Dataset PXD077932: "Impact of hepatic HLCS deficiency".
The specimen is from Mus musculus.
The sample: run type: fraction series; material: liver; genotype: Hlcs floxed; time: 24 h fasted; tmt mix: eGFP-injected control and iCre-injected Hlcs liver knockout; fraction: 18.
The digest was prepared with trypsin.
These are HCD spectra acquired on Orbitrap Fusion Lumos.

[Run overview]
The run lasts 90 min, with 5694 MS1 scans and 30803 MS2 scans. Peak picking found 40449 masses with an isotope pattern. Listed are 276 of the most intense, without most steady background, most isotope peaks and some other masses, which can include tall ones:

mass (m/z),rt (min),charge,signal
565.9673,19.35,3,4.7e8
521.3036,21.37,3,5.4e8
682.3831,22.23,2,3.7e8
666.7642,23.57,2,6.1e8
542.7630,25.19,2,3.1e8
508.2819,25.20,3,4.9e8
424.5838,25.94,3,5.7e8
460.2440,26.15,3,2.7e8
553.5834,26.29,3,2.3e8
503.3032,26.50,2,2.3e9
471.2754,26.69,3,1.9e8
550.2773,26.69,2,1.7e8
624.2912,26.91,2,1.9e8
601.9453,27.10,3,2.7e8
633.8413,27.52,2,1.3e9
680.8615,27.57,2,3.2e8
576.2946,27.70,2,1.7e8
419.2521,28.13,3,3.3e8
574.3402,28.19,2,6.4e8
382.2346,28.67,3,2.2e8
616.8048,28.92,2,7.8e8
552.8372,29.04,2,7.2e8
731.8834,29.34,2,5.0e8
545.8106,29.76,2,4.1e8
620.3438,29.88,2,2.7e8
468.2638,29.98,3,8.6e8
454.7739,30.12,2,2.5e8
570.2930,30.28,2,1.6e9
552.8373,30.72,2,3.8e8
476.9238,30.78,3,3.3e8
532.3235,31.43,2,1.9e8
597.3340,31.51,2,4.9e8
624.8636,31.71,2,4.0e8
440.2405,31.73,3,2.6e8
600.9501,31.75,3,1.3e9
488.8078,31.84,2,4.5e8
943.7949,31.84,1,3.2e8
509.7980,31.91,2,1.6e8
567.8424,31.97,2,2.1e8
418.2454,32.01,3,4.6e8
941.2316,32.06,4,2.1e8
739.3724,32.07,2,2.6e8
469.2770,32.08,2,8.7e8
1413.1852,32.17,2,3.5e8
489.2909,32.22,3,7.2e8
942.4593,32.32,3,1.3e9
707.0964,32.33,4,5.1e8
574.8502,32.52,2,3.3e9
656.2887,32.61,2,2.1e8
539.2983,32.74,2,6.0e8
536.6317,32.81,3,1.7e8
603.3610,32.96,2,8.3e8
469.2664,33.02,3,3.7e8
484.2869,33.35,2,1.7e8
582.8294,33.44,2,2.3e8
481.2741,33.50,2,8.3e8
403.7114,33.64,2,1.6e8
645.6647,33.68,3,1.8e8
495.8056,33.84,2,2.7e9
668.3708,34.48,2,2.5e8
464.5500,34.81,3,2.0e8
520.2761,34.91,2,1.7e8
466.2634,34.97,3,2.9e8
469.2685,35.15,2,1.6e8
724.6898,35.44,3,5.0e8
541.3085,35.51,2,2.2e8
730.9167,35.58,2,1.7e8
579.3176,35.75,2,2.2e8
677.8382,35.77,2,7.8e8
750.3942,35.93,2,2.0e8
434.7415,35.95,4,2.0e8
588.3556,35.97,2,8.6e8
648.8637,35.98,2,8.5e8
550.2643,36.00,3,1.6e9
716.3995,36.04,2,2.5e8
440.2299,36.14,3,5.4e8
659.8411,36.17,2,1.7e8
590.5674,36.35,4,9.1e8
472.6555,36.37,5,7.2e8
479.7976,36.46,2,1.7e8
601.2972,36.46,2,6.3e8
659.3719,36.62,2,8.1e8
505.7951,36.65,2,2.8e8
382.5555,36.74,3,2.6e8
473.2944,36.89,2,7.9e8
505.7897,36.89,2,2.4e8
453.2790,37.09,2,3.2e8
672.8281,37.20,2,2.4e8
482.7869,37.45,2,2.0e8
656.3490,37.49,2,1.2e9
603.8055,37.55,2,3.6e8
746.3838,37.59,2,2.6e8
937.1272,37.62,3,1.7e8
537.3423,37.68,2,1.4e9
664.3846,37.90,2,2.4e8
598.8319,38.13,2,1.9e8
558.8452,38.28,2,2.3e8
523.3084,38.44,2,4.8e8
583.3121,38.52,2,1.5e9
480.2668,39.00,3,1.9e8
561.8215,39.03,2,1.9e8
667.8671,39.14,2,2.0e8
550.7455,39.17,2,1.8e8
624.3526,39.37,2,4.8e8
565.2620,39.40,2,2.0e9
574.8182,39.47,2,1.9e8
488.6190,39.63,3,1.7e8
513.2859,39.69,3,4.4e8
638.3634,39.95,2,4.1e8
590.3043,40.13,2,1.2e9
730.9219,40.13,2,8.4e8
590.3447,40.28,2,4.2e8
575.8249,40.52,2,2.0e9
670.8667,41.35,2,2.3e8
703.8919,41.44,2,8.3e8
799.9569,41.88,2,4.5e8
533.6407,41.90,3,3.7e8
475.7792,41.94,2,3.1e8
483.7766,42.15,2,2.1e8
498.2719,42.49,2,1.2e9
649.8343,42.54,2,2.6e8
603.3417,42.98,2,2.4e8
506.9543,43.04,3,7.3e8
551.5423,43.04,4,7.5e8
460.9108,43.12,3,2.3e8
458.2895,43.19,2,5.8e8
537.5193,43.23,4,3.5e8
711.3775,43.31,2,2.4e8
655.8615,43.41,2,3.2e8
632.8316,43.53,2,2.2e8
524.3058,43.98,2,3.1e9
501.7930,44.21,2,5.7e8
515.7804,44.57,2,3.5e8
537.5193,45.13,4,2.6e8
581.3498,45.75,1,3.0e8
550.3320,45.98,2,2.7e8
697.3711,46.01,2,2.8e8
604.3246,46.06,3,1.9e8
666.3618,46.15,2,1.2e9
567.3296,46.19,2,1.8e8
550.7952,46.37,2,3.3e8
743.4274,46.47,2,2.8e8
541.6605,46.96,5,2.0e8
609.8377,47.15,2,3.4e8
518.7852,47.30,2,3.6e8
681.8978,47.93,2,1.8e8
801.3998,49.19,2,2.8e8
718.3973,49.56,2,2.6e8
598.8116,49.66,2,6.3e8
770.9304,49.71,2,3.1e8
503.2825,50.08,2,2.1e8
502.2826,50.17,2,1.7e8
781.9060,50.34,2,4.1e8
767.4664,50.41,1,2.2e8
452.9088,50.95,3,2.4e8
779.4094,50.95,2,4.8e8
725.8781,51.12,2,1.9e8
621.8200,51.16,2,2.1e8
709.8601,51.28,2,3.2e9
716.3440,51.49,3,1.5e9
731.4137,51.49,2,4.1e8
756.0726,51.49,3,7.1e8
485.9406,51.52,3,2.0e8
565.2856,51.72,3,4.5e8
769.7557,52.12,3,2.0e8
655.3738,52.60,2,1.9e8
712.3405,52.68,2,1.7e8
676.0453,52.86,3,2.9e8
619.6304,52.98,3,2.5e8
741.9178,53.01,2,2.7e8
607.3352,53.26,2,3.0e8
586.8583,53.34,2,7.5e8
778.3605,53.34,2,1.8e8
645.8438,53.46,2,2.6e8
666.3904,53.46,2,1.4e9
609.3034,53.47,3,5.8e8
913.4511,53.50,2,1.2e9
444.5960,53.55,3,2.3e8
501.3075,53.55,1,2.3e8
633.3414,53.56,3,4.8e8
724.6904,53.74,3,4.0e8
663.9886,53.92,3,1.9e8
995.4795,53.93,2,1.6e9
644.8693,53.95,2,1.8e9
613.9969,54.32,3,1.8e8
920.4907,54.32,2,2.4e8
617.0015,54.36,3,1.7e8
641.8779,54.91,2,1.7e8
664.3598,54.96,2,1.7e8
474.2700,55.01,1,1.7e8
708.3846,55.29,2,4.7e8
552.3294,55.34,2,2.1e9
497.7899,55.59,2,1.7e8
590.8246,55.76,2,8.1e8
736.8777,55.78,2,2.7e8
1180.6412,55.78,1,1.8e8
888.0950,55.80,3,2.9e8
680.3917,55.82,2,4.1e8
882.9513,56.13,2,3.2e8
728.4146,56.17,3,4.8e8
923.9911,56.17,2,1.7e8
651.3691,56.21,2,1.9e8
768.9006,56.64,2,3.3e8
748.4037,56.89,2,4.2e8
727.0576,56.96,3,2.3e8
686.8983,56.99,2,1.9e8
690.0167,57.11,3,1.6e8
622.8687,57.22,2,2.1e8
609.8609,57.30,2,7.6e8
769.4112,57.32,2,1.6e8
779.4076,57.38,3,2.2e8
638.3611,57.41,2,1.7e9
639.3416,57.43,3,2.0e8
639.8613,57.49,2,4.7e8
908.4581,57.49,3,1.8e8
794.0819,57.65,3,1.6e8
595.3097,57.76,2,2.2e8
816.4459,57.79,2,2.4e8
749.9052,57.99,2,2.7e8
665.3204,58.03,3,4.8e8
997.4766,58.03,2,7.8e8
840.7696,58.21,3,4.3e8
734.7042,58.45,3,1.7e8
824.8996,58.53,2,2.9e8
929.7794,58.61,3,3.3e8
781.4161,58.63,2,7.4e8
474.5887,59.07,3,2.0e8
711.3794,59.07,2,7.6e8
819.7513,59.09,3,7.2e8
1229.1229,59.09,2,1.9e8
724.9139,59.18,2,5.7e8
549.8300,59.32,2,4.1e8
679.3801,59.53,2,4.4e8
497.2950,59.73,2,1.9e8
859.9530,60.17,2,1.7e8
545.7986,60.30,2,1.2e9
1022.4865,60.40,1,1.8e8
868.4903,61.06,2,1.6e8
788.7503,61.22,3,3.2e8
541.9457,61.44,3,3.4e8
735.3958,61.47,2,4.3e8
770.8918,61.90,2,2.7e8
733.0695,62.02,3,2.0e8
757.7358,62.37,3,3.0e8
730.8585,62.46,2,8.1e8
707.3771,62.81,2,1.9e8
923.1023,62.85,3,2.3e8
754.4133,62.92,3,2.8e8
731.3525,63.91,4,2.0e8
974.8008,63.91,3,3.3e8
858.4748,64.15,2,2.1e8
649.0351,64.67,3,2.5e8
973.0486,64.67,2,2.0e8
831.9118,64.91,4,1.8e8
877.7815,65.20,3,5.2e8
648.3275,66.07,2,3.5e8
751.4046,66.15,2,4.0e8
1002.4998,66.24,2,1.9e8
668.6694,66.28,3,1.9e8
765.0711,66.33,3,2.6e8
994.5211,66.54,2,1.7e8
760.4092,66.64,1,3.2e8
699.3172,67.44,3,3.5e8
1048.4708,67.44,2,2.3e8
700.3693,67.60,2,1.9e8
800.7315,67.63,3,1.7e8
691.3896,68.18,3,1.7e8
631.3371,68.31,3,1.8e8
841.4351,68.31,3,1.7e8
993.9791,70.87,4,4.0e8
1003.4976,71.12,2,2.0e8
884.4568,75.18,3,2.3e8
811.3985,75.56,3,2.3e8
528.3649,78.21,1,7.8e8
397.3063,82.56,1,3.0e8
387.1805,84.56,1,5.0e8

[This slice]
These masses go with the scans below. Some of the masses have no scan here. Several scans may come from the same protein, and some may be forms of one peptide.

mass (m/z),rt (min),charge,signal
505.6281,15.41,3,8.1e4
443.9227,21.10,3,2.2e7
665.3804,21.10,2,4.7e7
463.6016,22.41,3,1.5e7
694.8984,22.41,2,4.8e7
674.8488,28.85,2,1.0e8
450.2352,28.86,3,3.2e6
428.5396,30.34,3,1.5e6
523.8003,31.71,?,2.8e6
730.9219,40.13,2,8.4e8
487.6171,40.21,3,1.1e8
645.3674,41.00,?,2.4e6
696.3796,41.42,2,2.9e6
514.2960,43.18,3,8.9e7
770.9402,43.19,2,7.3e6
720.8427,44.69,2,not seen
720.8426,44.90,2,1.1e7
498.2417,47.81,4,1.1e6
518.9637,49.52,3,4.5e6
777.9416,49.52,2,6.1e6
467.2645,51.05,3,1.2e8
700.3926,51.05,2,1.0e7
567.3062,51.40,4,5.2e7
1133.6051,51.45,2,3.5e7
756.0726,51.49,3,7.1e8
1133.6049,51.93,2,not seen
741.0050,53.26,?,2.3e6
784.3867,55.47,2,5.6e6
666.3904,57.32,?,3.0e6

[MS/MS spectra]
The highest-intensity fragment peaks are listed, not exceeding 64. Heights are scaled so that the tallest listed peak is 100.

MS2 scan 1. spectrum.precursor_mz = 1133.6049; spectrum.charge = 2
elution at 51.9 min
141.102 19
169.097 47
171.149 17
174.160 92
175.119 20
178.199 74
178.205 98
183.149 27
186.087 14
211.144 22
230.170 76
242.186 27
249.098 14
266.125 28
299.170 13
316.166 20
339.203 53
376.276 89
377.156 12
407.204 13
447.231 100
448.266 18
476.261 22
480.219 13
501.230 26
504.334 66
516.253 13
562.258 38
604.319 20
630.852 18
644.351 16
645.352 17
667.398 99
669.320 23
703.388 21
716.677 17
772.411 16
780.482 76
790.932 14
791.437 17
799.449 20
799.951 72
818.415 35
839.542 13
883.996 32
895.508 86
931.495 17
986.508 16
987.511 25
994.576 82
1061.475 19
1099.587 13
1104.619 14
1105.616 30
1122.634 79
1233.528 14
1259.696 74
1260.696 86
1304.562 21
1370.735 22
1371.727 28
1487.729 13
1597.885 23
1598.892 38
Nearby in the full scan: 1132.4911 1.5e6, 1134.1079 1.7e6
Annotated peaks:
- 376.276: y1 +K[TMT6plex]
- 504.334: y2 +Q
- 667.398: y3 +Y
- 780.482: y4 +I
- 895.508: y5 +D
- 994.576: y6 +V
- 1122.634: y7 +Q
- 1259.696: y8 +H
- 1597.885: y11 +PLQ
- 799.449: y11++
- 299.170: b3 +LGQ
- 501.230: b5 +SD
- 669.320: b7 +PA
- 1104.619: y7-H2O
- 1105.616: y7-NH3
- 1370.735: y9-NH3
- 790.932: y11-NH3++
- 339.203: int. PLQ
- 476.261: int. PLQH
- 480.219: int. HQVD
- 604.319: int. PLQHQ
- 644.351: int. PAPLQH
- 703.388: int. PLQHQV
- 230.170: cleaved tag
- 791.437: y11-NH3++ 13C
- 1260.696: y8 13C
- 1371.727: y9-NH3 13C
- 1598.892: y11 13C
Assignment: LGQSDPAPLQHQVDIYQK[TMT6plex] (confidence 0.99)

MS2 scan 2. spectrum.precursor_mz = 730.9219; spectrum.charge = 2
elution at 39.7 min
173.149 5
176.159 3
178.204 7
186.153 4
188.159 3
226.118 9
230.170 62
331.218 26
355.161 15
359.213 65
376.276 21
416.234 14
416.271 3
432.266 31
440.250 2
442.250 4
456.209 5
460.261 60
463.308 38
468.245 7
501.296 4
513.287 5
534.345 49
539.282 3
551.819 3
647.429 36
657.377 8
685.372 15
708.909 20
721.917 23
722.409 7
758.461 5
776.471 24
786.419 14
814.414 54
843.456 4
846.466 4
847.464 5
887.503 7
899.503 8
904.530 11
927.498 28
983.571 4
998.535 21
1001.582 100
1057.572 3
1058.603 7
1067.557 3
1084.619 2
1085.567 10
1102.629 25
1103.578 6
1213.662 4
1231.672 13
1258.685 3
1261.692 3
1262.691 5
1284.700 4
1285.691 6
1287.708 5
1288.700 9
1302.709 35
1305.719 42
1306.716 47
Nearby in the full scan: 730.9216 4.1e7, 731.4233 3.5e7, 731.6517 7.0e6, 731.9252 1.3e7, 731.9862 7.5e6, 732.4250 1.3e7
Annotated peaks:
- 376.276: y1 +K[TMT6plex]
- 463.308: y2 +S
- 534.345: y3 +A
- 647.429: y4 +I
- 776.471: y5 +E
- 904.530: y6 +Q
- 1001.582: y7 +P
- 501.296: y7++
- 1102.629: y8 +T
- 551.819: y8++
- 359.213: b1 +[TMT6plex]-E
- 460.261: b2 +T
- 685.372: b4 +PQ
- 814.414: b5 +E
- 927.498: b6 +I
- 998.535: b7 +A
- 1085.567: b8 +S
- 758.461: y5-H2O
- 887.503: y6-NH3
- 983.571: y7-H2O
- 1084.619: y8-H2O
- 442.250: b2-H2O
- 1067.557: b8-H2O
- 331.218: a1
- 432.266: a2
- 657.377: a4
- 786.419: a5
- 899.503: a6
- 1057.572: a8
- 721.917: precursor-H2O++
- 722.409: precursor-NH3++
- 226.118: int. PQ
- 355.161: int. PQE
- 456.209: int. TPQE
- 468.245: int. PQEI
- 539.282: int. PQEIA
- 230.170: cleaved tag
Assignment: [TMT6plex]-ETPQEIASK[TMT6plex] (confidence 0.99)

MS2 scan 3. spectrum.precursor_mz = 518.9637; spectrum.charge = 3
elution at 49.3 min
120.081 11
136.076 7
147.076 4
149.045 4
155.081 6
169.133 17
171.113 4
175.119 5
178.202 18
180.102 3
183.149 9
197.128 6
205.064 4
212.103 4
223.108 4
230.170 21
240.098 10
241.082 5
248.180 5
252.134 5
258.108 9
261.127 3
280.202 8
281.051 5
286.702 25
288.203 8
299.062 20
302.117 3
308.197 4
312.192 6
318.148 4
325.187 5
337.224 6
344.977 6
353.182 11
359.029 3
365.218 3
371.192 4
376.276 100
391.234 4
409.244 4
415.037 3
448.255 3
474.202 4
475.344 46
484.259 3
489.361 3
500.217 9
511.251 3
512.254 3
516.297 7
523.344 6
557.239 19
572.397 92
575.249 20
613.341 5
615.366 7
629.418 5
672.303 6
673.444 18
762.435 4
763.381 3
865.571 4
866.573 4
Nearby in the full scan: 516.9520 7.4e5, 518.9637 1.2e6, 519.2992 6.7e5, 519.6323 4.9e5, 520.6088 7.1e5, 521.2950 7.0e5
Annotated peaks:
- 376.276: y1 +K[TMT6plex]
- 475.344: y2 +V
- 572.397: y3 +P
- 286.702: y3++
- 673.444: y4 +T
- 337.224: y4++
- 258.108: b2 +EQ
- 371.192: b3 +I
- 575.249: b5 +M[Oxidation]G
- 672.303: b6 +P
- 865.571: y6-H2O
- 240.098: b2-H2O
- 241.082: b2-NH3
- 353.182: b3-H2O
- 500.217: b4-H2O
- 511.251: b5-CH4SO
- 557.239: b5-H2O
- 155.081: int. GP
- 169.133: int. PV-CO
- 197.128: int. PV
- 205.064: int. M[Oxidation]G
- 252.134: int. GPP
- 261.127: int. IM[Oxidation]
- 302.117: int. M[Oxidation]GP
- 308.197: int. PPI
- 312.192: int. PIT
- 318.148: int. IM[Oxidation]G
- 365.218: int. GPPI
- 409.244: int. PPIT
- 230.170: cleaved tag
- 866.573: y6-H2O 13C
Assignment: EQIM[Oxidation]GPPITPVK[TMT6plex] (confidence 0.99)

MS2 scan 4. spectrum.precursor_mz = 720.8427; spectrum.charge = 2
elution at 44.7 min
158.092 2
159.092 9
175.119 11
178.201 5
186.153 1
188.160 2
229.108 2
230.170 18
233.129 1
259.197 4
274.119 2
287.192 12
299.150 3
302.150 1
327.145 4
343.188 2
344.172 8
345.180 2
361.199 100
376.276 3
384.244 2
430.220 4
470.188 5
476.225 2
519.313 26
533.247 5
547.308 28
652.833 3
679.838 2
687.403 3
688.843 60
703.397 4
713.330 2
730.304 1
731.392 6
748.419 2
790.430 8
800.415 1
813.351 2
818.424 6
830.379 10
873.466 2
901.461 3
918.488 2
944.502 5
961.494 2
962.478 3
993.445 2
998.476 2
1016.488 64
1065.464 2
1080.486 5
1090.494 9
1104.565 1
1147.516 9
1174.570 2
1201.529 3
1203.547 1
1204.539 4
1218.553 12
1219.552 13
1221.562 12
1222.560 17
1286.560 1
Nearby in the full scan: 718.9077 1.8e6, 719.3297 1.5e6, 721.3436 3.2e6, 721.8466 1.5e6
Annotated peaks:
- 175.119: y1 +R
- 361.199: y2 +W
- 476.225: y3 +D
- 287.192: b1 +[TMT6plex]-G
- 384.244: b2 +P
- 547.308: b3 +Y
- 731.392: b5 +PS
- 818.424: b6 +S
- 1080.486: b8 +M[Oxidation]D
- 158.092: y1-NH3
- 343.188: y2-H2O
- 344.172: y2-NH3
- 830.379: y7-CH4SO
- 993.445: y8-CH4SO
- 1090.494: y9-CH4SO
- 800.415: b6-H2O
- 901.461: b7-CH4SO
- 1016.488: b8-CH4SO
- 259.197: a1
- 519.313: a3
- 703.397: a5
- 790.430: a6
- 688.843: precursor-CH4SO++
- 159.092: immonium W
- 230.170: cleaved tag
Assignment: [TMT6plex]-GPYPSSM[Oxidation]DWR (confidence 0.99)

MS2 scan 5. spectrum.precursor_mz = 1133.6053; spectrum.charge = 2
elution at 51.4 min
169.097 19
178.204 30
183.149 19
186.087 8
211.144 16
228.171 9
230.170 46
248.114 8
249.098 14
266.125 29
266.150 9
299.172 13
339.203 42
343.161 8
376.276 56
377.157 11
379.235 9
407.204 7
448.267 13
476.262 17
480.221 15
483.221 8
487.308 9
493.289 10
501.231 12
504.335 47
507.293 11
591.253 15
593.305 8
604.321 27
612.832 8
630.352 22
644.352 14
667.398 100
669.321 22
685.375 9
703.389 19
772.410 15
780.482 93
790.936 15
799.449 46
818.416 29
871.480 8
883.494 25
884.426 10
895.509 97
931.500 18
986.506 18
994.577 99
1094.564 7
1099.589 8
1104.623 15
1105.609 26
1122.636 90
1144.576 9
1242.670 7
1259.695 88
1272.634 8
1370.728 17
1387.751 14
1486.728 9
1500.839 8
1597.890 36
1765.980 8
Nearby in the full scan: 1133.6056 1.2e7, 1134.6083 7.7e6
Same precursor as scan 1. Recurring here: scan 1's y3, y4, y5, y6, y7, y8, y11 and y11++.
Annotated peaks:
- 376.276: y1 +K[TMT6plex]
- 504.335: y2 +Q
- 667.398: y3 +Y
- 780.482: y4 +I
- 895.509: y5 +D
- 994.577: y6 +V
- 1122.636: y7 +Q
- 1259.695: y8 +H
- 1387.751: y9 +Q
- 1500.839: y10 +L
- 1597.890: y11 +P
- 799.449: y11++
- 1765.980: y13 +PA
- 883.494: y13++
- 299.172: b3 +LGQ
- 501.231: b5 +SD
- 669.321: b7 +PA
- 1144.576: b11
- 1272.634: b12 +Q
- 1486.728: b14 +VD
- 487.308: y2-NH3
- 1104.623: y7-H2O
- 1105.609: y7-NH3
- 1242.670: y8-NH3
- 1370.728: y9-NH3
- 685.375: y9-H2O++
- 790.936: y11-NH3++
- 483.221: b5-H2O
- 169.097: int. PA
- 183.149: int. PL-CO
- 186.087: int. GQ
- 211.144: int. PL
- 266.125: int. QH
- 266.150: int. PAP
- 339.203: int. PLQ
- 343.161: int. QVD
- 379.235: int. PAPL
- 476.262: int. PLQH
- 480.221: int. HQVD
- 507.293: int. PAPLQ
- 604.321: int. PLQHQ
- 644.352: int. PAPLQH
- 703.389: int. PLQHQV
- 230.170: cleaved tag
Assignment: LGQSDPAPLQHQVDIYQK[TMT6plex] (confidence 0.99)

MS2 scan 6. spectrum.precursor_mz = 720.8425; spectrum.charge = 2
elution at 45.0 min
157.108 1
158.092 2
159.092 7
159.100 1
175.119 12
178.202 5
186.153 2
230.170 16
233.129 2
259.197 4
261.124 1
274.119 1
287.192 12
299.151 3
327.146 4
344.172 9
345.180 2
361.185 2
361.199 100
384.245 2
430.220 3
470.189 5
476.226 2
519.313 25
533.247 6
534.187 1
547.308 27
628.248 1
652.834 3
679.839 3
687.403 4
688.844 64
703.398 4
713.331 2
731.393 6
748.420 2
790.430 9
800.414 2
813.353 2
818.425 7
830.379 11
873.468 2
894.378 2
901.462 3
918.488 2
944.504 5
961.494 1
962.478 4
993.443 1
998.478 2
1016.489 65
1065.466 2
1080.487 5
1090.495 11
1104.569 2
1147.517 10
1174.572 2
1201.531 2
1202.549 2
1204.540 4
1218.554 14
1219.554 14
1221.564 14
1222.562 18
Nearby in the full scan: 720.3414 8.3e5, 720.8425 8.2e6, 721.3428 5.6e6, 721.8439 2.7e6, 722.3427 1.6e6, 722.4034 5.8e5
Same precursor as scan 4 and at about the same time. The peaks in common include that scan's b2, b3, b5, b6, b8, y1, y2 and y3.
Annotated peaks:
- 175.119: y1 +R
- 361.199: y2 +W
- 476.226: y3 +D
- 894.378: y7
- 287.192: b1 +[TMT6plex]-G
- 384.245: b2 +P
- 547.308: b3 +Y
- 731.393: b5 +PS
- 818.425: b6 +S
- 1080.487: b8 +M[Oxidation]D
- 157.108: y1-H2O
- 158.092: y1-NH3
- 344.172: y2-NH3
- 830.379: y7-CH4SO
- 993.443: y8-CH4SO
- 1090.495: y9-CH4SO
- 800.414: b6-H2O
- 901.462: b7-CH4SO
- 1016.489: b8-CH4SO
- 259.197: a1
- 519.313: a3
- 703.398: a5
- 790.430: a6
- 688.844: precursor-CH4SO++
- 534.187: int. PSSM[Oxidation]D
- 159.092: immonium W
- 230.170: cleaved tag
Assignment: [TMT6plex]-GPYPSSM[Oxidation]DWR (confidence 0.99)

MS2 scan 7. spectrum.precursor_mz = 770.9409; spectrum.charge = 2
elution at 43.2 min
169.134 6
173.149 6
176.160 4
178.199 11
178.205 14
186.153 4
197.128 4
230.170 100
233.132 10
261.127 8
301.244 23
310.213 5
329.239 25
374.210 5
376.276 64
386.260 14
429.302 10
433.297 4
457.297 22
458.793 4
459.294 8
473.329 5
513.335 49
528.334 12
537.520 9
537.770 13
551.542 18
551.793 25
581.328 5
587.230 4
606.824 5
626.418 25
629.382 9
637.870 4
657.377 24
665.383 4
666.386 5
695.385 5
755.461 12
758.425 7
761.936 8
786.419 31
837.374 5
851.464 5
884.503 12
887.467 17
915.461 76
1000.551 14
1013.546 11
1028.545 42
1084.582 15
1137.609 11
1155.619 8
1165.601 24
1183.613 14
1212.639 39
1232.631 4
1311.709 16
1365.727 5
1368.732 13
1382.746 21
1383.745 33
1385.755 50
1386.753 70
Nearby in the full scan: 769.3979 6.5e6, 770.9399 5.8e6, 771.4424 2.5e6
Annotated peaks:
- 376.276: y1 +K[TMT6plex]
- 513.335: y2 +H
- 626.418: y3 +L
- 755.461: y4 +E
- 884.503: y5 +E
- 1013.546: y6 +E
- 1084.582: y7 +A
- 1155.619: y8 +A
- 1212.639: y9 +G
- 606.824: y9++
- 329.239: b1 +[TMT6plex]-V
- 386.260: b2 +G
- 457.297: b3 +A
- 528.334: b4 +A
- 657.377: b5 +E
- 786.419: b6 +E
- 915.461: b7 +E
- 1028.545: b8 +L
- 1165.601: b9 +H
- 1137.609: y8-H2O
- 301.244: a1
- 429.302: a3
- 629.382: a5
- 758.425: a6
- 887.467: a7
- 1000.551: a8
- 761.936: precursor-H2O++
- 230.170: cleaved tag
Assignment: [TMT6plex]-VGAAEEELHK[TMT6plex] (confidence 0.99)

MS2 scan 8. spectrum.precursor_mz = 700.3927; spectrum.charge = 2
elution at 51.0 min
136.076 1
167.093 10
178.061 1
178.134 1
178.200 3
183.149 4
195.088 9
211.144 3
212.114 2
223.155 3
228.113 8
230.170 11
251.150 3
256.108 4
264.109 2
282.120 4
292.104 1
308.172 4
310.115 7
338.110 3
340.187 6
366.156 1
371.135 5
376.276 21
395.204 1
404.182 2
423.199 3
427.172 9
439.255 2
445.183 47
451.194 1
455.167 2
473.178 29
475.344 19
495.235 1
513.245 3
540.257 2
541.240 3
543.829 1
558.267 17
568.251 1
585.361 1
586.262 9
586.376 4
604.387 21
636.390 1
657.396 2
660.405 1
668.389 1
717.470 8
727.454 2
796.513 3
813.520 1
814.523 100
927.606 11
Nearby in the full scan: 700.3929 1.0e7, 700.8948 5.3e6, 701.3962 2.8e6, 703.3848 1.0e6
Annotated peaks:
- 376.276: y1 +K[TMT6plex]
- 475.344: y2 +V
- 604.387: y3 +E
- 717.470: y4 +I
- 814.523: y5 +P
- 927.606: y6 +L
- 473.178: b4
- 586.262: b5 +L
- 586.376: y3-H2O
- 796.513: y5-H2O
- 455.167: b4-H2O
- 568.251: b5-H2O
- 445.183: a4
- 558.267: a5
- 167.093: int. GH-CO
- 183.149: int. LP-CO
- 195.088: int. GH
- 211.144: int. LP
- 223.155: int. HL-CO
- 251.150: int. HL
- 308.172: int. GHL
- 310.115: int. DGH
- 340.187: int. PIE
- 423.199: int. DGHL
- 439.255: int. PIEV
- 136.076: immonium Y
- 230.170: cleaved tag
Assignment: YDGHLPIEVK[TMT6plex] (confidence 0.99)

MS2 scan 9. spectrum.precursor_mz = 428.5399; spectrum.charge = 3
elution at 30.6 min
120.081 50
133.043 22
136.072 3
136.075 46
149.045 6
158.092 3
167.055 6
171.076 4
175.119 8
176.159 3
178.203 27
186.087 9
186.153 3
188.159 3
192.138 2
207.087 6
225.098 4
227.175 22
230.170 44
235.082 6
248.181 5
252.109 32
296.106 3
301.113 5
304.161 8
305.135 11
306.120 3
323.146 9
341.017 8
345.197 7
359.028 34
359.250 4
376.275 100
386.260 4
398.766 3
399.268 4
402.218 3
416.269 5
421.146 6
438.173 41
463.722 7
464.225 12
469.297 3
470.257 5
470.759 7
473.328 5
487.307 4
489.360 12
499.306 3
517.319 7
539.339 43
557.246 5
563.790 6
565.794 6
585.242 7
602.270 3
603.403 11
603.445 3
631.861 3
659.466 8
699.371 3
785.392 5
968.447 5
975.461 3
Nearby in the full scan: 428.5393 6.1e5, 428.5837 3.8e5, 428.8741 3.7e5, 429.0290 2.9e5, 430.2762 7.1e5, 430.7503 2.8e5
Annotated peaks:
- 376.275: y1 +K[TMT6plex]
- 539.339: y2 +Y
- 699.371: y3 +C[Carbamidomethyl]
- 252.109: b2 +HN
- 323.146: b3 +A
- 438.173: b4 +D
- 585.242: b5 +F
- 359.250: y1-NH3
- 235.082: b2-NH3
- 305.135: b3-H2O
- 306.120: b3-NH3
- 421.146: b4-NH3
- 557.246: a5
- 158.092: int. NA-CO
- 186.087: int. NA
- 301.113: int. NAD
- 120.081: immonium F
- 133.043: immonium C(cam)
- 136.075: immonium Y
- 230.170: cleaved tag
Assignment: HNADFC[Carbamidomethyl]YK[TMT6plex] (confidence 0.99)

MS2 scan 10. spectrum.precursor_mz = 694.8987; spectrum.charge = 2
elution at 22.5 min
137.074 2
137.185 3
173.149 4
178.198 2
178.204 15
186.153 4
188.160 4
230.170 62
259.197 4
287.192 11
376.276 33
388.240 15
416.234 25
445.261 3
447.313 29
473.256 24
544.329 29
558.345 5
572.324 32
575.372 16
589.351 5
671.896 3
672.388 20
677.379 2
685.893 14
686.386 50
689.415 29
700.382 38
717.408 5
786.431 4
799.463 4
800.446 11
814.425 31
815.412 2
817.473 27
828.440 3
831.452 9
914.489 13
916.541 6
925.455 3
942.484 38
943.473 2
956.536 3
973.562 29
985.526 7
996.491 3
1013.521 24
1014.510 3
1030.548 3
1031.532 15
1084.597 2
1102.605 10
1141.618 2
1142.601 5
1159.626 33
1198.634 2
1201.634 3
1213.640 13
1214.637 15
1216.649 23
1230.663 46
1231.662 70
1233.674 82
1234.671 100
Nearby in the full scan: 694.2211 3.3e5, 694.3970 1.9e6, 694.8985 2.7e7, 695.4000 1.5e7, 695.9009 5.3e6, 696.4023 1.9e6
Annotated peaks:
- 376.276: y1 +K[TMT6plex]
- 447.313: y2 +A
- 575.372: y3 +Q
- 689.415: y4 +N
- 817.473: y5 +Q
- 916.541: y6 +V
- 973.562: y7 +G
- 1102.605: y8 +E
- 287.192: b1 +[TMT6plex]-G
- 416.234: b2 +E
- 473.256: b3 +G
- 572.324: b4 +V
- 700.382: b5 +Q
- 814.425: b6 +N
- 942.484: b7 +Q
- 1013.521: b8 +A
- 558.345: y3-NH3
- 672.388: y4-NH3
- 800.446: y5-NH3
- 956.536: y7-NH3
- 1084.597: y8-H2O
- 925.455: b7-NH3
- 996.491: b8-NH3
- 259.197: a1
- 388.240: a2
- 445.261: a3
- 544.329: a4
- 786.431: a6
- 914.489: a7
- 985.526: a8
- 685.893: precursor-H2O++
- 686.386: precursor-NH3++
- 230.170: cleaved tag
Assignment: [TMT6plex]-GEGVQNQAK[TMT6plex] (confidence 0.99)

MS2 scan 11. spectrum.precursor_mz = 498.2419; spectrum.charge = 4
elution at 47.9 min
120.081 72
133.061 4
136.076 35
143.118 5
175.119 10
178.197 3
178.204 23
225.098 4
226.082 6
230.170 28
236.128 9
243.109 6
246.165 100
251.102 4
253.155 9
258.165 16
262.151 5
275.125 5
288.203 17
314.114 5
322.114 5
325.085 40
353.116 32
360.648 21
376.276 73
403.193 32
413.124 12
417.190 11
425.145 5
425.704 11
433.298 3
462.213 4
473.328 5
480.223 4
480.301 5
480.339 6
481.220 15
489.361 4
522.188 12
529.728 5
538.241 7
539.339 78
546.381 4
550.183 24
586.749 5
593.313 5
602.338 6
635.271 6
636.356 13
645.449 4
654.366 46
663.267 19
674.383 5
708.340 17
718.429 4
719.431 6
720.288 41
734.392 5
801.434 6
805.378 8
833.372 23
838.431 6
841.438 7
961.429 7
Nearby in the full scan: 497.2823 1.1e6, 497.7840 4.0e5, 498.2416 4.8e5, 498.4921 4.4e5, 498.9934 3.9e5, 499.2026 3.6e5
Annotated peaks:
- 376.276: y1 +K[TMT6plex]
- 539.339: y2 +Y
- 654.366: y3 +D
- 801.434: y4 +F
- 413.124: b3 +DC[Carbamidomethyl]H
- 550.183: b4 +H
- 663.267: b5 +L
- 720.288: b6 +G
- 360.648: b6++
- 833.372: b7 +I
- 417.190: b7++
- 961.429: b8 +Q
- 481.220: b8++
- 538.241: b9++ +N
- 636.356: y3-H2O
- 529.728: b9-NH3++
- 586.749: b10-NH3++
- 522.188: a4
- 635.271: a5
- 805.378: a7
- 243.109: int. QN
- 275.125: int. HH
- 120.081: immonium F
- 136.076: immonium Y
- 230.170: cleaved tag
Assignment: DC[Carbamidomethyl]HHLGIQNNFDYK[TMT6plex] (confidence 0.99)

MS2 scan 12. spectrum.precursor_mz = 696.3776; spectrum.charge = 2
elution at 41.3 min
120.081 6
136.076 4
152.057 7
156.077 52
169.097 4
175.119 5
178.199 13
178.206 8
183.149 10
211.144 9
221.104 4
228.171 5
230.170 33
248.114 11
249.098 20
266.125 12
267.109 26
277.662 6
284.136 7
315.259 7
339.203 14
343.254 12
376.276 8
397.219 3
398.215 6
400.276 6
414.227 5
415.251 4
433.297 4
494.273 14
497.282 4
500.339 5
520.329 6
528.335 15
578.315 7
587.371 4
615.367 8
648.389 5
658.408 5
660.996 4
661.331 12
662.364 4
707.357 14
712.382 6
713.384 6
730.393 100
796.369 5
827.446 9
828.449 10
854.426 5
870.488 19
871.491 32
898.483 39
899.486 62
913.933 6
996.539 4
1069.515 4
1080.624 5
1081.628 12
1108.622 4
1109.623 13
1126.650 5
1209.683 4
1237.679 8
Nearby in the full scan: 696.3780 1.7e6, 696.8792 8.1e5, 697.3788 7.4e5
Annotated peaks:
- 156.077: y1 +H
- 284.136: y2 +Q
- 397.219: y3 +L
- 494.273: y4 +P
- 662.364: y6 +PA
- 343.254: b1 +[TMT6plex]-L
- 400.276: b2 +G
- 528.335: b3 +Q
- 615.367: b4 +S
- 730.393: b5 +D
- 827.446: b6 +P
- 898.483: b7 +A
- 1108.622: b9 +PL
- 266.125: y2-H2O
- 267.109: y2-NH3
- 712.382: b5-H2O
- 315.259: a1
- 500.339: a3
- 587.371: a4
- 870.488: a7
- 1080.624: a9
- 169.097: int. PA
- 183.149: int. PL-CO
- 211.144: int. PL
- 339.203: int. PLQ
- 230.170: cleaved tag
Assignment: [TMT6plex]-LGQSDPAPLQH (confidence 0.99)

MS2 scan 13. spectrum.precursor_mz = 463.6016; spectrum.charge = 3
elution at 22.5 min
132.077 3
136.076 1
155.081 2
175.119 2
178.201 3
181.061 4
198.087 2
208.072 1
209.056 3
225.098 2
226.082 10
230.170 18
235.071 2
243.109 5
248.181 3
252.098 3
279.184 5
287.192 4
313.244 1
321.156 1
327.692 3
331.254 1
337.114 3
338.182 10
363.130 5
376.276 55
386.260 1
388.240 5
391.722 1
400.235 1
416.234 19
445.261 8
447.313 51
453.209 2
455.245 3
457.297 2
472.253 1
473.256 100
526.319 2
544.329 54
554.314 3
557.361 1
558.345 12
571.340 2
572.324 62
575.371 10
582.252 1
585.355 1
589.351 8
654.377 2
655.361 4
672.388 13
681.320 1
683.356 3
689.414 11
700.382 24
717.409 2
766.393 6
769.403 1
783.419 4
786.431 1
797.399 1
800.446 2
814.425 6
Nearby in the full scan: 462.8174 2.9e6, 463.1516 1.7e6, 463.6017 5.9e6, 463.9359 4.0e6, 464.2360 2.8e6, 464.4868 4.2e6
The same neutral mass as scan 10, at another charge and at about the same time. Recurring here: scan 10's b3, b4, b5, b6, y1, y2, y3 and y4.
Annotated peaks:
- 376.276: y1 +K[TMT6plex]
- 447.313: y2 +A
- 575.371: y3 +Q
- 689.414: y4 +N
- 287.192: b1 +[TMT6plex]-G
- 416.234: b2 +E
- 473.256: b3 +G
- 572.324: b4 +V
- 700.382: b5 +Q
- 814.425: b6 +N
- 557.361: y3-H2O
- 558.345: y3-NH3
- 672.388: y4-NH3
- 800.446: y5-NH3
- 455.245: b3-H2O
- 554.314: b4-H2O
- 683.356: b5-NH3
- 797.399: b6-NH3
- 388.240: a2
- 445.261: a3
- 544.329: a4
- 786.431: a6
- 243.109: int. QN
- 230.170: cleaved tag
Assignment: [TMT6plex]-GEGVQNQAK[TMT6plex] (confidence 0.99)

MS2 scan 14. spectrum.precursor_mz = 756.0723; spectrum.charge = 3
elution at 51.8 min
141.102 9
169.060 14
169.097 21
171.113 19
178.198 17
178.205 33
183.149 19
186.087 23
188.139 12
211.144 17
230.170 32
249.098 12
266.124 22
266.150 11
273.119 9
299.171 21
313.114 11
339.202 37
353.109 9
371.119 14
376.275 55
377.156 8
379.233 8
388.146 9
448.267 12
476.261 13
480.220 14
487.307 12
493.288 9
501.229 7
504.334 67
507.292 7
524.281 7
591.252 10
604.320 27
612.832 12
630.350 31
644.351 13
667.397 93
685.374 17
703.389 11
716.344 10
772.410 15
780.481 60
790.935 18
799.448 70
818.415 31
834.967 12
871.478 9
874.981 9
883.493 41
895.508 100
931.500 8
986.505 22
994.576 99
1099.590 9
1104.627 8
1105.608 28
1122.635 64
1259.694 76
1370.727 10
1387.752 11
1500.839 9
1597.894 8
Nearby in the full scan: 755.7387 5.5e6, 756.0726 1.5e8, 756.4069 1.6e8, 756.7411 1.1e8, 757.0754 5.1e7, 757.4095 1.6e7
The same neutral mass as scan 1, in a different charge state and at about the same time. Shared peaks include that scan's y3, y4, y5, y6, y7, y8, y11 and y11++.
Annotated peaks:
- 376.275: y1 +K[TMT6plex]
- 504.334: y2 +Q
- 667.397: y3 +Y
- 780.481: y4 +I
- 895.508: y5 +D
- 994.576: y6 +V
- 1122.635: y7 +Q
- 1259.694: y8 +H
- 630.350: y8++
- 1387.752: y9 +Q
- 1500.839: y10 +L
- 1597.894: y11 +P
- 799.448: y11++
- 834.967: y12++ +A
- 883.493: y13++ +P
- 171.113: b2 +LG
- 299.171: b3 +Q
- 501.229: b5 +SD
- 487.307: y2-NH3
- 1104.627: y7-H2O
- 1105.608: y7-NH3
- 1370.727: y9-NH3
- 685.374: y9-H2O++
- 790.935: y11-NH3++
- 874.981: y13-NH3++
- 141.102: int. PA-CO
- 169.097: int. PA
- 183.149: int. PL-CO
- 186.087: int. GQ
- 211.144: int. PL
- 266.124: int. QH
- 266.150: int. PAP
- 273.119: int. GQS
- 339.202: int. PLQ
- 379.233: int. PAPL
- 388.146: int. GQSD
- 476.261: int. PLQH
- 480.220: int. HQVD
- 507.292: int. PAPLQ
- 604.320: int. PLQHQ
- 644.351: int. PAPLQH
- 703.389: int. PLQHQV
- 230.170: cleaved tag
Assignment: LGQSDPAPLQHQVDIYQK[TMT6plex] (confidence 0.99)

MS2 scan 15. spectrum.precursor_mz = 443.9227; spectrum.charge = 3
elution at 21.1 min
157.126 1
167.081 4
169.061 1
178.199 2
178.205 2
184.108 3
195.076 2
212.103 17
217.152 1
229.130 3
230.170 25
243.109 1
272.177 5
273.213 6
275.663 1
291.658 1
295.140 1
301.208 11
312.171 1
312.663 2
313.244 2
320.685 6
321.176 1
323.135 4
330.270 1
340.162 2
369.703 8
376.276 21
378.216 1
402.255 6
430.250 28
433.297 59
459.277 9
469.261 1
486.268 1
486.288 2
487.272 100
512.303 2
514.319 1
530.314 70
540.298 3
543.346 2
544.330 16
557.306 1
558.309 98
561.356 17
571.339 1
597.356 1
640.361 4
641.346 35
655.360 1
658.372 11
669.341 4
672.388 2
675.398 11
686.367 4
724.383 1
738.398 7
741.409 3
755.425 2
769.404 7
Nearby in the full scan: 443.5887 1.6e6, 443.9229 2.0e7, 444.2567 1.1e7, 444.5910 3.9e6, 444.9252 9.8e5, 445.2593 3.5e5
Annotated peaks:
- 376.276: y1 +K[TMT6plex]
- 433.297: y2 +G
- 217.152: y2++
- 561.356: y3 +Q
- 675.398: y4 +N
- 301.208: b1 +[TMT6plex]-A
- 430.250: b2 +E
- 487.272: b3 +G
- 558.309: b4 +A
- 655.360: b5 +P
- 769.404: b6 +N
- 543.346: y3-H2O
- 544.330: y3-NH3
- 658.372: y4-NH3
- 755.425: y5-NH3
- 378.216: y5-NH3++
- 469.261: b3-H2O
- 540.298: b4-H2O
- 273.213: a1
- 402.255: a2
- 459.277: a3
- 530.314: a4
- 741.409: a6
- 184.108: int. PN-CO
- 212.103: int. PN
- 243.109: int. NQ
- 340.162: int. PNQ
- 230.170: cleaved tag
Assignment: [TMT6plex]-AEGAPNQGK[TMT6plex] (confidence 0.99)

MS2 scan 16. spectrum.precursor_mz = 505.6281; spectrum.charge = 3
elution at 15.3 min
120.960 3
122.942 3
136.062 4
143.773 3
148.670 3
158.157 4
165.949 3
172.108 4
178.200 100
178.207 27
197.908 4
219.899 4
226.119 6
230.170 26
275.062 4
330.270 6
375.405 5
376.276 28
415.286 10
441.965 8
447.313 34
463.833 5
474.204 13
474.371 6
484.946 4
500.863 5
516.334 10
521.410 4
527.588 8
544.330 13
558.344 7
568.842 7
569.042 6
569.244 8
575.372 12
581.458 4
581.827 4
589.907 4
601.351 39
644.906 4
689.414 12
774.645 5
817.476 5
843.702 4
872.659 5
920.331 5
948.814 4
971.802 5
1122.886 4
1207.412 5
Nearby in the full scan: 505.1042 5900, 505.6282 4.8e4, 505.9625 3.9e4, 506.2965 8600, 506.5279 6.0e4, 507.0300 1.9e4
Annotated peaks:
- 376.276: y1 +K[TMT6plex]
- 447.313: y2 +A
- 575.372: y3 +Q
- 689.414: y4 +N
- 817.476: y5 +Q
- 415.286: b2 +K[TMT6plex]G
- 544.330: b3 +E
- 601.351: b4 +G
- 558.344: y3-NH3
- 330.270: a1
- 516.334: a3
- 230.170: cleaved tag
Assignment: K[TMT6plex]GEGPQNQAK[TMT6plex] (confidence 0.90); [TMT6plex]-KGEGPQNQAK[TMT6plex] (confidence 0.05)

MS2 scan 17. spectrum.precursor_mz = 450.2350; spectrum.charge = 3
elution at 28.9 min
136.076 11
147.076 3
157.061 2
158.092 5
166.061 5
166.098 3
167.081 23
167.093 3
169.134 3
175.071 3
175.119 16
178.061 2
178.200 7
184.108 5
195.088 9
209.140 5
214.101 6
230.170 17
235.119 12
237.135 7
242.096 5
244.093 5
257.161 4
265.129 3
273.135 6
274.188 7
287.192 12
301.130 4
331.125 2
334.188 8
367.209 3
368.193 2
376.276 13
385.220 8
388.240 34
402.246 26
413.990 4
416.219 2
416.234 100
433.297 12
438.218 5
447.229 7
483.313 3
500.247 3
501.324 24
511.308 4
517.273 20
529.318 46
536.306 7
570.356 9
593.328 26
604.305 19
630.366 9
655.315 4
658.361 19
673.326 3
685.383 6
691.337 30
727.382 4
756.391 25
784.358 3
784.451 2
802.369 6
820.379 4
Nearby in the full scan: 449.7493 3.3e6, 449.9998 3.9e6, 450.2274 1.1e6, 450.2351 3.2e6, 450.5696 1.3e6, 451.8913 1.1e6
Annotated peaks:
- 175.119: y1 +R
- 274.188: y2 +V
- 402.246: y3 +Q
- 517.273: y4 +D
- 604.305: y5 +S
- 691.337: y6 +S
- 820.379: y7 +E
- 287.192: b1 +[TMT6plex]-G
- 416.234: b2 +E
- 529.318: b3 +L
- 658.361: b4 +E
- 158.092: y1-NH3
- 257.161: y2-NH3
- 385.220: y3-NH3
- 500.247: y4-NH3
- 673.326: y6-H2O
- 802.369: y7-H2O
- 511.308: b3-H2O
- 727.382: b5-H2O
- 388.240: a2
- 501.324: a3
- 630.366: a4
- 147.076: int. SS-CO
- 157.061: int. SS-H2O
- 175.071: int. SS
- 244.093: int. DQ
- 331.125: int. SDQ
- 230.170: cleaved tag
Assignment: [TMT6plex]-GELESSDQVR (confidence 0.99)

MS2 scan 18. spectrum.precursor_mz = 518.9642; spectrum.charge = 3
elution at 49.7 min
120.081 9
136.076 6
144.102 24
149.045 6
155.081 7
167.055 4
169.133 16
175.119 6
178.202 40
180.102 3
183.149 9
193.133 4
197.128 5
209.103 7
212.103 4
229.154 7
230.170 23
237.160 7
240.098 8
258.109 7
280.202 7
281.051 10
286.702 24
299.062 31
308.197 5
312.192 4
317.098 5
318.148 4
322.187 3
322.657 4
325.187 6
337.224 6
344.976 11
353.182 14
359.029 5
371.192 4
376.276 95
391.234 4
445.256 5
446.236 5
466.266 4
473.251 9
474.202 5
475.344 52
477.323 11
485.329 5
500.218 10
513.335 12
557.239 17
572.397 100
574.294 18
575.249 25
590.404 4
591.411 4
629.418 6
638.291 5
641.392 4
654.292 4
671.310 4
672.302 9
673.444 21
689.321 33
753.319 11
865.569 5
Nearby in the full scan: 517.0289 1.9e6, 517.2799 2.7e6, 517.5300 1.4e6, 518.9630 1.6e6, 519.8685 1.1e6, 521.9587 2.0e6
The same precursor as scan 3 and at about the same time. Recurring here: scan 3's b5, b6, y1, y2, y3, y3++, y4 and y4++.
Annotated peaks:
- 376.276: y1 +K[TMT6plex]
- 475.344: y2 +V
- 572.397: y3 +P
- 286.702: y3++
- 673.444: y4 +T
- 337.224: y4++
- 258.109: b2 +EQ
- 371.192: b3 +I
- 575.249: b5 +M[Oxidation]G
- 672.302: b6 +P
- 865.569: y6-H2O
- 240.098: b2-H2O
- 353.182: b3-H2O
- 500.218: b4-H2O
- 557.239: b5-H2O
- 654.292: b6-H2O
- 155.081: int. GP
- 169.133: int. PV-CO
- 197.128: int. PV
- 308.197: int. PPI
- 312.192: int. PIT
- 318.148: int. IM[Oxidation]G
- 230.170: cleaved tag
Assignment: EQIM[Oxidation]GPPITPVK[TMT6plex] (confidence 0.99)

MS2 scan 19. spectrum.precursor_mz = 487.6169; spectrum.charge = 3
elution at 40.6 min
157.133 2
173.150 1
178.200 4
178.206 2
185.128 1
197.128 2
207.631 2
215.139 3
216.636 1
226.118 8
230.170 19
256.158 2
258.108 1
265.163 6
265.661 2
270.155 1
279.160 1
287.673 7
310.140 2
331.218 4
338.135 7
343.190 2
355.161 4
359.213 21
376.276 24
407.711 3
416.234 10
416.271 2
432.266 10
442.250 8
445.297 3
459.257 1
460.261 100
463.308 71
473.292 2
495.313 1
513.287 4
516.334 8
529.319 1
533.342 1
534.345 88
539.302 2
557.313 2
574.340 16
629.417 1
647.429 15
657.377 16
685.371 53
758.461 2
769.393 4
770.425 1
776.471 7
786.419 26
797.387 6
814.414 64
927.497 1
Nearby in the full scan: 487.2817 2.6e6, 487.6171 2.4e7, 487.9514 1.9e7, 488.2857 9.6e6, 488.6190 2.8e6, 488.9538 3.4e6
Same neutral mass as scan 2, in a different charge state. Shared peaks include scan 2's b4, b5, b6, y1, y2, y3, y4 and y5.
Annotated peaks:
- 376.276: y1 +K[TMT6plex]
- 463.308: y2 +S
- 534.345: y3 +A
- 647.429: y4 +I
- 776.471: y5 +E
- 359.213: b1 +[TMT6plex]-E
- 460.261: b2 +T
- 557.313: b3 +P
- 685.371: b4 +Q
- 814.414: b5 +E
- 927.497: b6 +I
- 445.297: y2-H2O
- 516.334: y3-H2O
- 629.417: y4-H2O
- 758.461: y5-H2O
- 442.250: b2-H2O
- 539.302: b3-H2O
- 797.387: b5-NH3
- 331.218: a1
- 432.266: a2
- 529.319: a3
- 657.377: a4
- 786.419: a5
- 157.133: int. IA-CO
- 185.128: int. IA
- 226.118: int. PQ
- 258.108: int. QE
- 355.161: int. PQE
- 230.170: cleaved tag
Assignment: [TMT6plex]-ETPQEIASK[TMT6plex] (confidence 0.99)

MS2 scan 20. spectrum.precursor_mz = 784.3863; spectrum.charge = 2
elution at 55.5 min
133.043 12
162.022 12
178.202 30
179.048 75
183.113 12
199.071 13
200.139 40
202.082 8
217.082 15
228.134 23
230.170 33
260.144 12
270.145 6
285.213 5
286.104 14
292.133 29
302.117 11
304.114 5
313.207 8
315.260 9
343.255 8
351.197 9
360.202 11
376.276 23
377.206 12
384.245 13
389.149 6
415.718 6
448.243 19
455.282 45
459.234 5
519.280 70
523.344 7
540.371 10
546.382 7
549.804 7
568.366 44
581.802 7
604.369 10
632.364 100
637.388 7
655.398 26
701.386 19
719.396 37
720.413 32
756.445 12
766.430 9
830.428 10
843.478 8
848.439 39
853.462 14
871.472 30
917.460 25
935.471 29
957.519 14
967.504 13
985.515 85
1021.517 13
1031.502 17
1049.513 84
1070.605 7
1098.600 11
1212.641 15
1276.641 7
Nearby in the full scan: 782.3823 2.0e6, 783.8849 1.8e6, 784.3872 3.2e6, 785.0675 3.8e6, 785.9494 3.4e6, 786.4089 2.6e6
Annotated peaks:
- 179.048: y1 +C[Carbamidomethyl]
- 292.133: y2 +L
- 377.206: b1 +[TMT6plex]-M[Oxidation]
- 448.243: b2 +A
- 519.280: b3 +A
- 632.364: b4 +I
- 719.396: b5 +S
- 848.439: b6 +E
- 935.471: b7 +S
- 1049.513: b8 +N
- 1276.641: b10 +IN
- 389.149: y3-NH3
- 384.245: b2-CH4SO
- 455.282: b3-CH4SO
- 568.366: b4-CH4SO
- 655.398: b5-CH4SO
- 701.386: b5-H2O
- 830.428: b6-H2O
- 871.472: b7-CH4SO
- 917.460: b7-H2O
- 985.515: b8-CH4SO
- 1031.502: b8-H2O
- 1098.600: b9-CH4SO
- 1212.641: b10-CH4SO
- 604.369: a4
- 1021.517: a8
- 199.071: int. SE-H2O
- 200.139: int. NI-CO
- 202.082: int. SN
- 217.082: int. SE
- 228.134: int. NI
- 286.104: int. SES-H2O
- 304.114: int. SES
- 133.043: immonium C(cam)
- 230.170: cleaved tag
Assignment: [TMT6plex]-M[Oxidation]AAISESNINLC[Carbamidomethyl] (confidence 0.99)

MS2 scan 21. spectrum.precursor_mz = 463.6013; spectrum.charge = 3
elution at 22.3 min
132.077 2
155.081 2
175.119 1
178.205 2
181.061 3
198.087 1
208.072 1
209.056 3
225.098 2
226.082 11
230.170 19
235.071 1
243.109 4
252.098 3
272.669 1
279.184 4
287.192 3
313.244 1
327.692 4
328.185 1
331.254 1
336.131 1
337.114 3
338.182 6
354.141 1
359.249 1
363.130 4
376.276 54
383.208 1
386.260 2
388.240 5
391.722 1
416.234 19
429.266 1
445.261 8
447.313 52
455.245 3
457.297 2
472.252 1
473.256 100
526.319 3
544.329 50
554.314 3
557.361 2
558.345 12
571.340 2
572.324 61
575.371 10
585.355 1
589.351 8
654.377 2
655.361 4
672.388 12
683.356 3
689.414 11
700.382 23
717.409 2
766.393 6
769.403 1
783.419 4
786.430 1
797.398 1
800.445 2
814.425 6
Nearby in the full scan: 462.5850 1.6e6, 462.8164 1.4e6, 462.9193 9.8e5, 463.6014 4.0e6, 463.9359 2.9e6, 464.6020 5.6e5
The same neutral mass as scan 10, in a different charge state and at about the same time. Shared peaks include scan 10's b3, b4, b5, b6, y1, y2, y3 and y4.
Annotated peaks:
- 376.276: y1 +K[TMT6plex]
- 447.313: y2 +A
- 575.371: y3 +Q
- 689.414: y4 +N
- 287.192: b1 +[TMT6plex]-G
- 416.234: b2 +E
- 473.256: b3 +G
- 572.324: b4 +V
- 700.382: b5 +Q
- 814.425: b6 +N
- 359.249: y1-NH3
- 557.361: y3-H2O
- 558.345: y3-NH3
- 672.388: y4-NH3
- 800.445: y5-NH3
- 455.245: b3-H2O
- 554.314: b4-H2O
- 683.356: b5-NH3
- 797.398: b6-NH3
- 388.240: a2
- 445.261: a3
- 544.329: a4
- 786.430: a6
- 243.109: int. QN
- 230.170: cleaved tag
Assignment: [TMT6plex]-GEGVQNQAK[TMT6plex] (confidence 0.99)

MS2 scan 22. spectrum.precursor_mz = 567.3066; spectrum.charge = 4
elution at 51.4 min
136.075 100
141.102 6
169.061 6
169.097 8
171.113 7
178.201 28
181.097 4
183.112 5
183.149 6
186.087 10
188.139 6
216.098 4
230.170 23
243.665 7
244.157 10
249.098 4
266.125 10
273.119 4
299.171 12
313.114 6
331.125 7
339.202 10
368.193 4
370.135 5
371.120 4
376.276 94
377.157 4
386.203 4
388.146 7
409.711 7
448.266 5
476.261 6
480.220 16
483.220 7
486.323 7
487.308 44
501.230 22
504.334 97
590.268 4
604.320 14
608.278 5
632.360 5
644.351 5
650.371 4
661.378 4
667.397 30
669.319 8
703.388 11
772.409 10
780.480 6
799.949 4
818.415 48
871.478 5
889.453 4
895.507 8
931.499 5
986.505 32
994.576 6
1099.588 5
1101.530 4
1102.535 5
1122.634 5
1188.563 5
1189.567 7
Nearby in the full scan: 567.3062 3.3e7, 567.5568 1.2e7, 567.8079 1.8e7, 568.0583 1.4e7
Same neutral mass as scan 5, at another charge and at about the same time. The peaks in common include that scan's b7, y1, y2, y3, y4, y5, y6 and y7.
Annotated peaks:
- 376.276: y1 +K[TMT6plex]
- 504.334: y2 +Q
- 667.397: y3 +Y
- 780.480: y4 +I
- 895.507: y5 +D
- 994.576: y6 +V
- 1122.634: y7 +Q
- 171.113: b2 +LG
- 299.171: b3 +Q
- 386.203: b4 +S
- 501.230: b5 +D
- 669.319: b7 +PA
- 486.323: y2-H2O
- 487.308: y2-NH3
- 244.157: y2-NH3++
- 650.371: y3-NH3
- 368.193: b4-H2O
- 483.220: b5-H2O
- 141.102: int. PA-CO
- 169.097: int. PA
- 186.087: int. GQ
- 216.098: int. QS
- 266.125: int. QH
- 273.119: int. GQS
- 313.114: int. QSD-H2O
- 331.125: int. QSD
- 339.202: int. PLQ
- 388.146: int. GQSD
- 476.261: int. PLQH
- 480.220: int. HQVD
- 604.320: int. PLQHQ
- 644.351: int. PAPLQH
- 703.388: int. PLQHQV
- 136.075: immonium Y
- 230.170: cleaved tag
Assignment: LGQSDPAPLQHQVDIYQK[TMT6plex] (confidence 0.99)

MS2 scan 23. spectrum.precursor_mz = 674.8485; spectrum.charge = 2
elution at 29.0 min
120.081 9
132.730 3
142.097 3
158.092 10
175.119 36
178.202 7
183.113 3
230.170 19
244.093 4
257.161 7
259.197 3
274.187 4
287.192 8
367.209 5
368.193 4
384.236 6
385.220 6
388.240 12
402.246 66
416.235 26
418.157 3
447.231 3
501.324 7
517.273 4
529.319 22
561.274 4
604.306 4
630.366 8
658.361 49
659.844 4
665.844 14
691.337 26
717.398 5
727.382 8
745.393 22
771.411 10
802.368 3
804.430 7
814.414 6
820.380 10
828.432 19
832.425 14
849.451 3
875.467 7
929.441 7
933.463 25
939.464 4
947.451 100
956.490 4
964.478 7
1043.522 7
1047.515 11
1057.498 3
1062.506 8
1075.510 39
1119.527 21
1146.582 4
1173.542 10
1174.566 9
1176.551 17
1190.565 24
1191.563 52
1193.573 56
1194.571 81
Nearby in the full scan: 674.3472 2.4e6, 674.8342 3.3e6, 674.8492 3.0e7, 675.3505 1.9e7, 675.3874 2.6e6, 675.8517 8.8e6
The same neutral mass as scan 17, at another charge and at about the same time. Recurring here: scan 17's b4, y1, y2, y3, y4, y5, y6 and y7.
Annotated peaks:
- 175.119: y1 +R
- 274.187: y2 +V
- 402.246: y3 +Q
- 517.273: y4 +D
- 604.306: y5 +S
- 691.337: y6 +S
- 820.380: y7 +E
- 933.463: y8 +L
- 1062.506: y9 +E
- 287.192: b1 +[TMT6plex]-G
- 416.235: b2 +E
- 529.319: b3 +L
- 658.361: b4 +E
- 745.393: b5 +S
- 832.425: b6 +S
- 947.451: b7 +D
- 1075.510: b8 +Q
- 158.092: y1-NH3
- 257.161: y2-NH3
- 384.236: y3-H2O
- 385.220: y3-NH3
- 802.368: y7-H2O
- 727.382: b5-H2O
- 814.414: b6-H2O
- 929.441: b7-H2O
- 1057.498: b8-H2O
- 259.197: a1
- 388.240: a2
- 501.324: a3
- 630.366: a4
- 717.398: a5
- 804.430: a6
- 1047.515: a8
- 665.844: precursor-H2O++
- 244.093: int. DQ
- 418.157: int. SSDQ
- 230.170: cleaved tag
Assignment: [TMT6plex]-GELESSDQVR (confidence 0.99)

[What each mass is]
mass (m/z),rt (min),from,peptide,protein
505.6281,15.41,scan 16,K[TMT6plex]GEGPQNQAK[TMT6plex] (site uncertain),Rrbp1
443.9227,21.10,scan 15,[TMT6plex]-AEGAPNQGK[TMT6plex],Rrbp1
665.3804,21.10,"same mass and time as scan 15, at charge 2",[TMT6plex]-AEGAPNQGK[TMT6plex],Rrbp1
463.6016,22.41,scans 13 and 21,[TMT6plex]-GEGVQNQAK[TMT6plex],Rrbp1
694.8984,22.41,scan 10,[TMT6plex]-GEGVQNQAK[TMT6plex],Rrbp1
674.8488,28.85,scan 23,[TMT6plex]-GELESSDQVR,Rrbp1
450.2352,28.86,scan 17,[TMT6plex]-GELESSDQVR,Rrbp1
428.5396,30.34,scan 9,HNADFC[Carbamidomethyl]YK[TMT6plex],Sord
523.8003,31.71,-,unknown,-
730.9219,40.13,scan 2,[TMT6plex]-ETPQEIASK[TMT6plex],Sord
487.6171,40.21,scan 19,[TMT6plex]-ETPQEIASK[TMT6plex],Sord
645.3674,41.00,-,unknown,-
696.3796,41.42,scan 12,[TMT6plex]-LGQSDPAPLQH,Tkt
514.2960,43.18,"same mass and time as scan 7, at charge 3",[TMT6plex]-VGAAEEELHK[TMT6plex],Rrbp1
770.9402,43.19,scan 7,[TMT6plex]-VGAAEEELHK[TMT6plex],Rrbp1
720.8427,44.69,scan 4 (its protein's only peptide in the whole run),[TMT6plex]-GPYPSSM[Oxidation]DWR,Ctsh (rests on one peptide)
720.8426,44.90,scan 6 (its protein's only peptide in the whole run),[TMT6plex]-GPYPSSM[Oxidation]DWR,Ctsh (rests on one peptide)
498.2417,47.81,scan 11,DC[Carbamidomethyl]HHLGIQNNFDYK[TMT6plex],Samhd1
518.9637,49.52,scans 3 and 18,EQIM[Oxidation]GPPITPVK[TMT6plex],Samhd1
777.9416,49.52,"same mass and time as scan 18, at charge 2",EQIM[Oxidation]GPPITPVK[TMT6plex],Samhd1
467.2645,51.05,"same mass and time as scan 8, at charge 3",YDGHLPIEVK[TMT6plex],Nampt
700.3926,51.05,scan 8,YDGHLPIEVK[TMT6plex],Nampt
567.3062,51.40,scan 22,LGQSDPAPLQHQVDIYQK[TMT6plex],Tkt
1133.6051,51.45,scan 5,LGQSDPAPLQHQVDIYQK[TMT6plex],Tkt
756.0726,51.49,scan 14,LGQSDPAPLQHQVDIYQK[TMT6plex],Tkt
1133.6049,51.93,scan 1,LGQSDPAPLQHQVDIYQK[TMT6plex],Tkt
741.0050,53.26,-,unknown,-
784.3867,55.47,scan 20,[TMT6plex]-M[Oxidation]AAISESNINLC[Carbamidomethyl],Tkt
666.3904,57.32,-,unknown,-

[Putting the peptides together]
- Scans 1, 5, 12, 14, 20 and 22: 3 peptides of Transketolase (Tkt, P40142). These scans cover residues 187-204 and 402-413 of its 623 residues.
- Scans 2, 9 and 19: 2 peptides of Sorbitol dehydrogenase (Sord, Q64442). These scans cover residues 135-142 and 227-235 of its 357 residues.
- Scans 3, 11 and 18: 2 peptides of Deoxynucleoside triphosphate triphosphohydrolase SAMHD1 (Samhd1, Q60710). These scans cover residues 302-313 and 351-364 of its 658 residues.
- Scans 7, 10, 13, 15, 16, 17, 21 and 23: 5 peptides of Ribosome-binding protein 1 (Rrbp1, Q99PL5). These scans cover residues 371-379, 662-671, 773-781, 1359-1368 and 1385-1394 of its 1605 residues.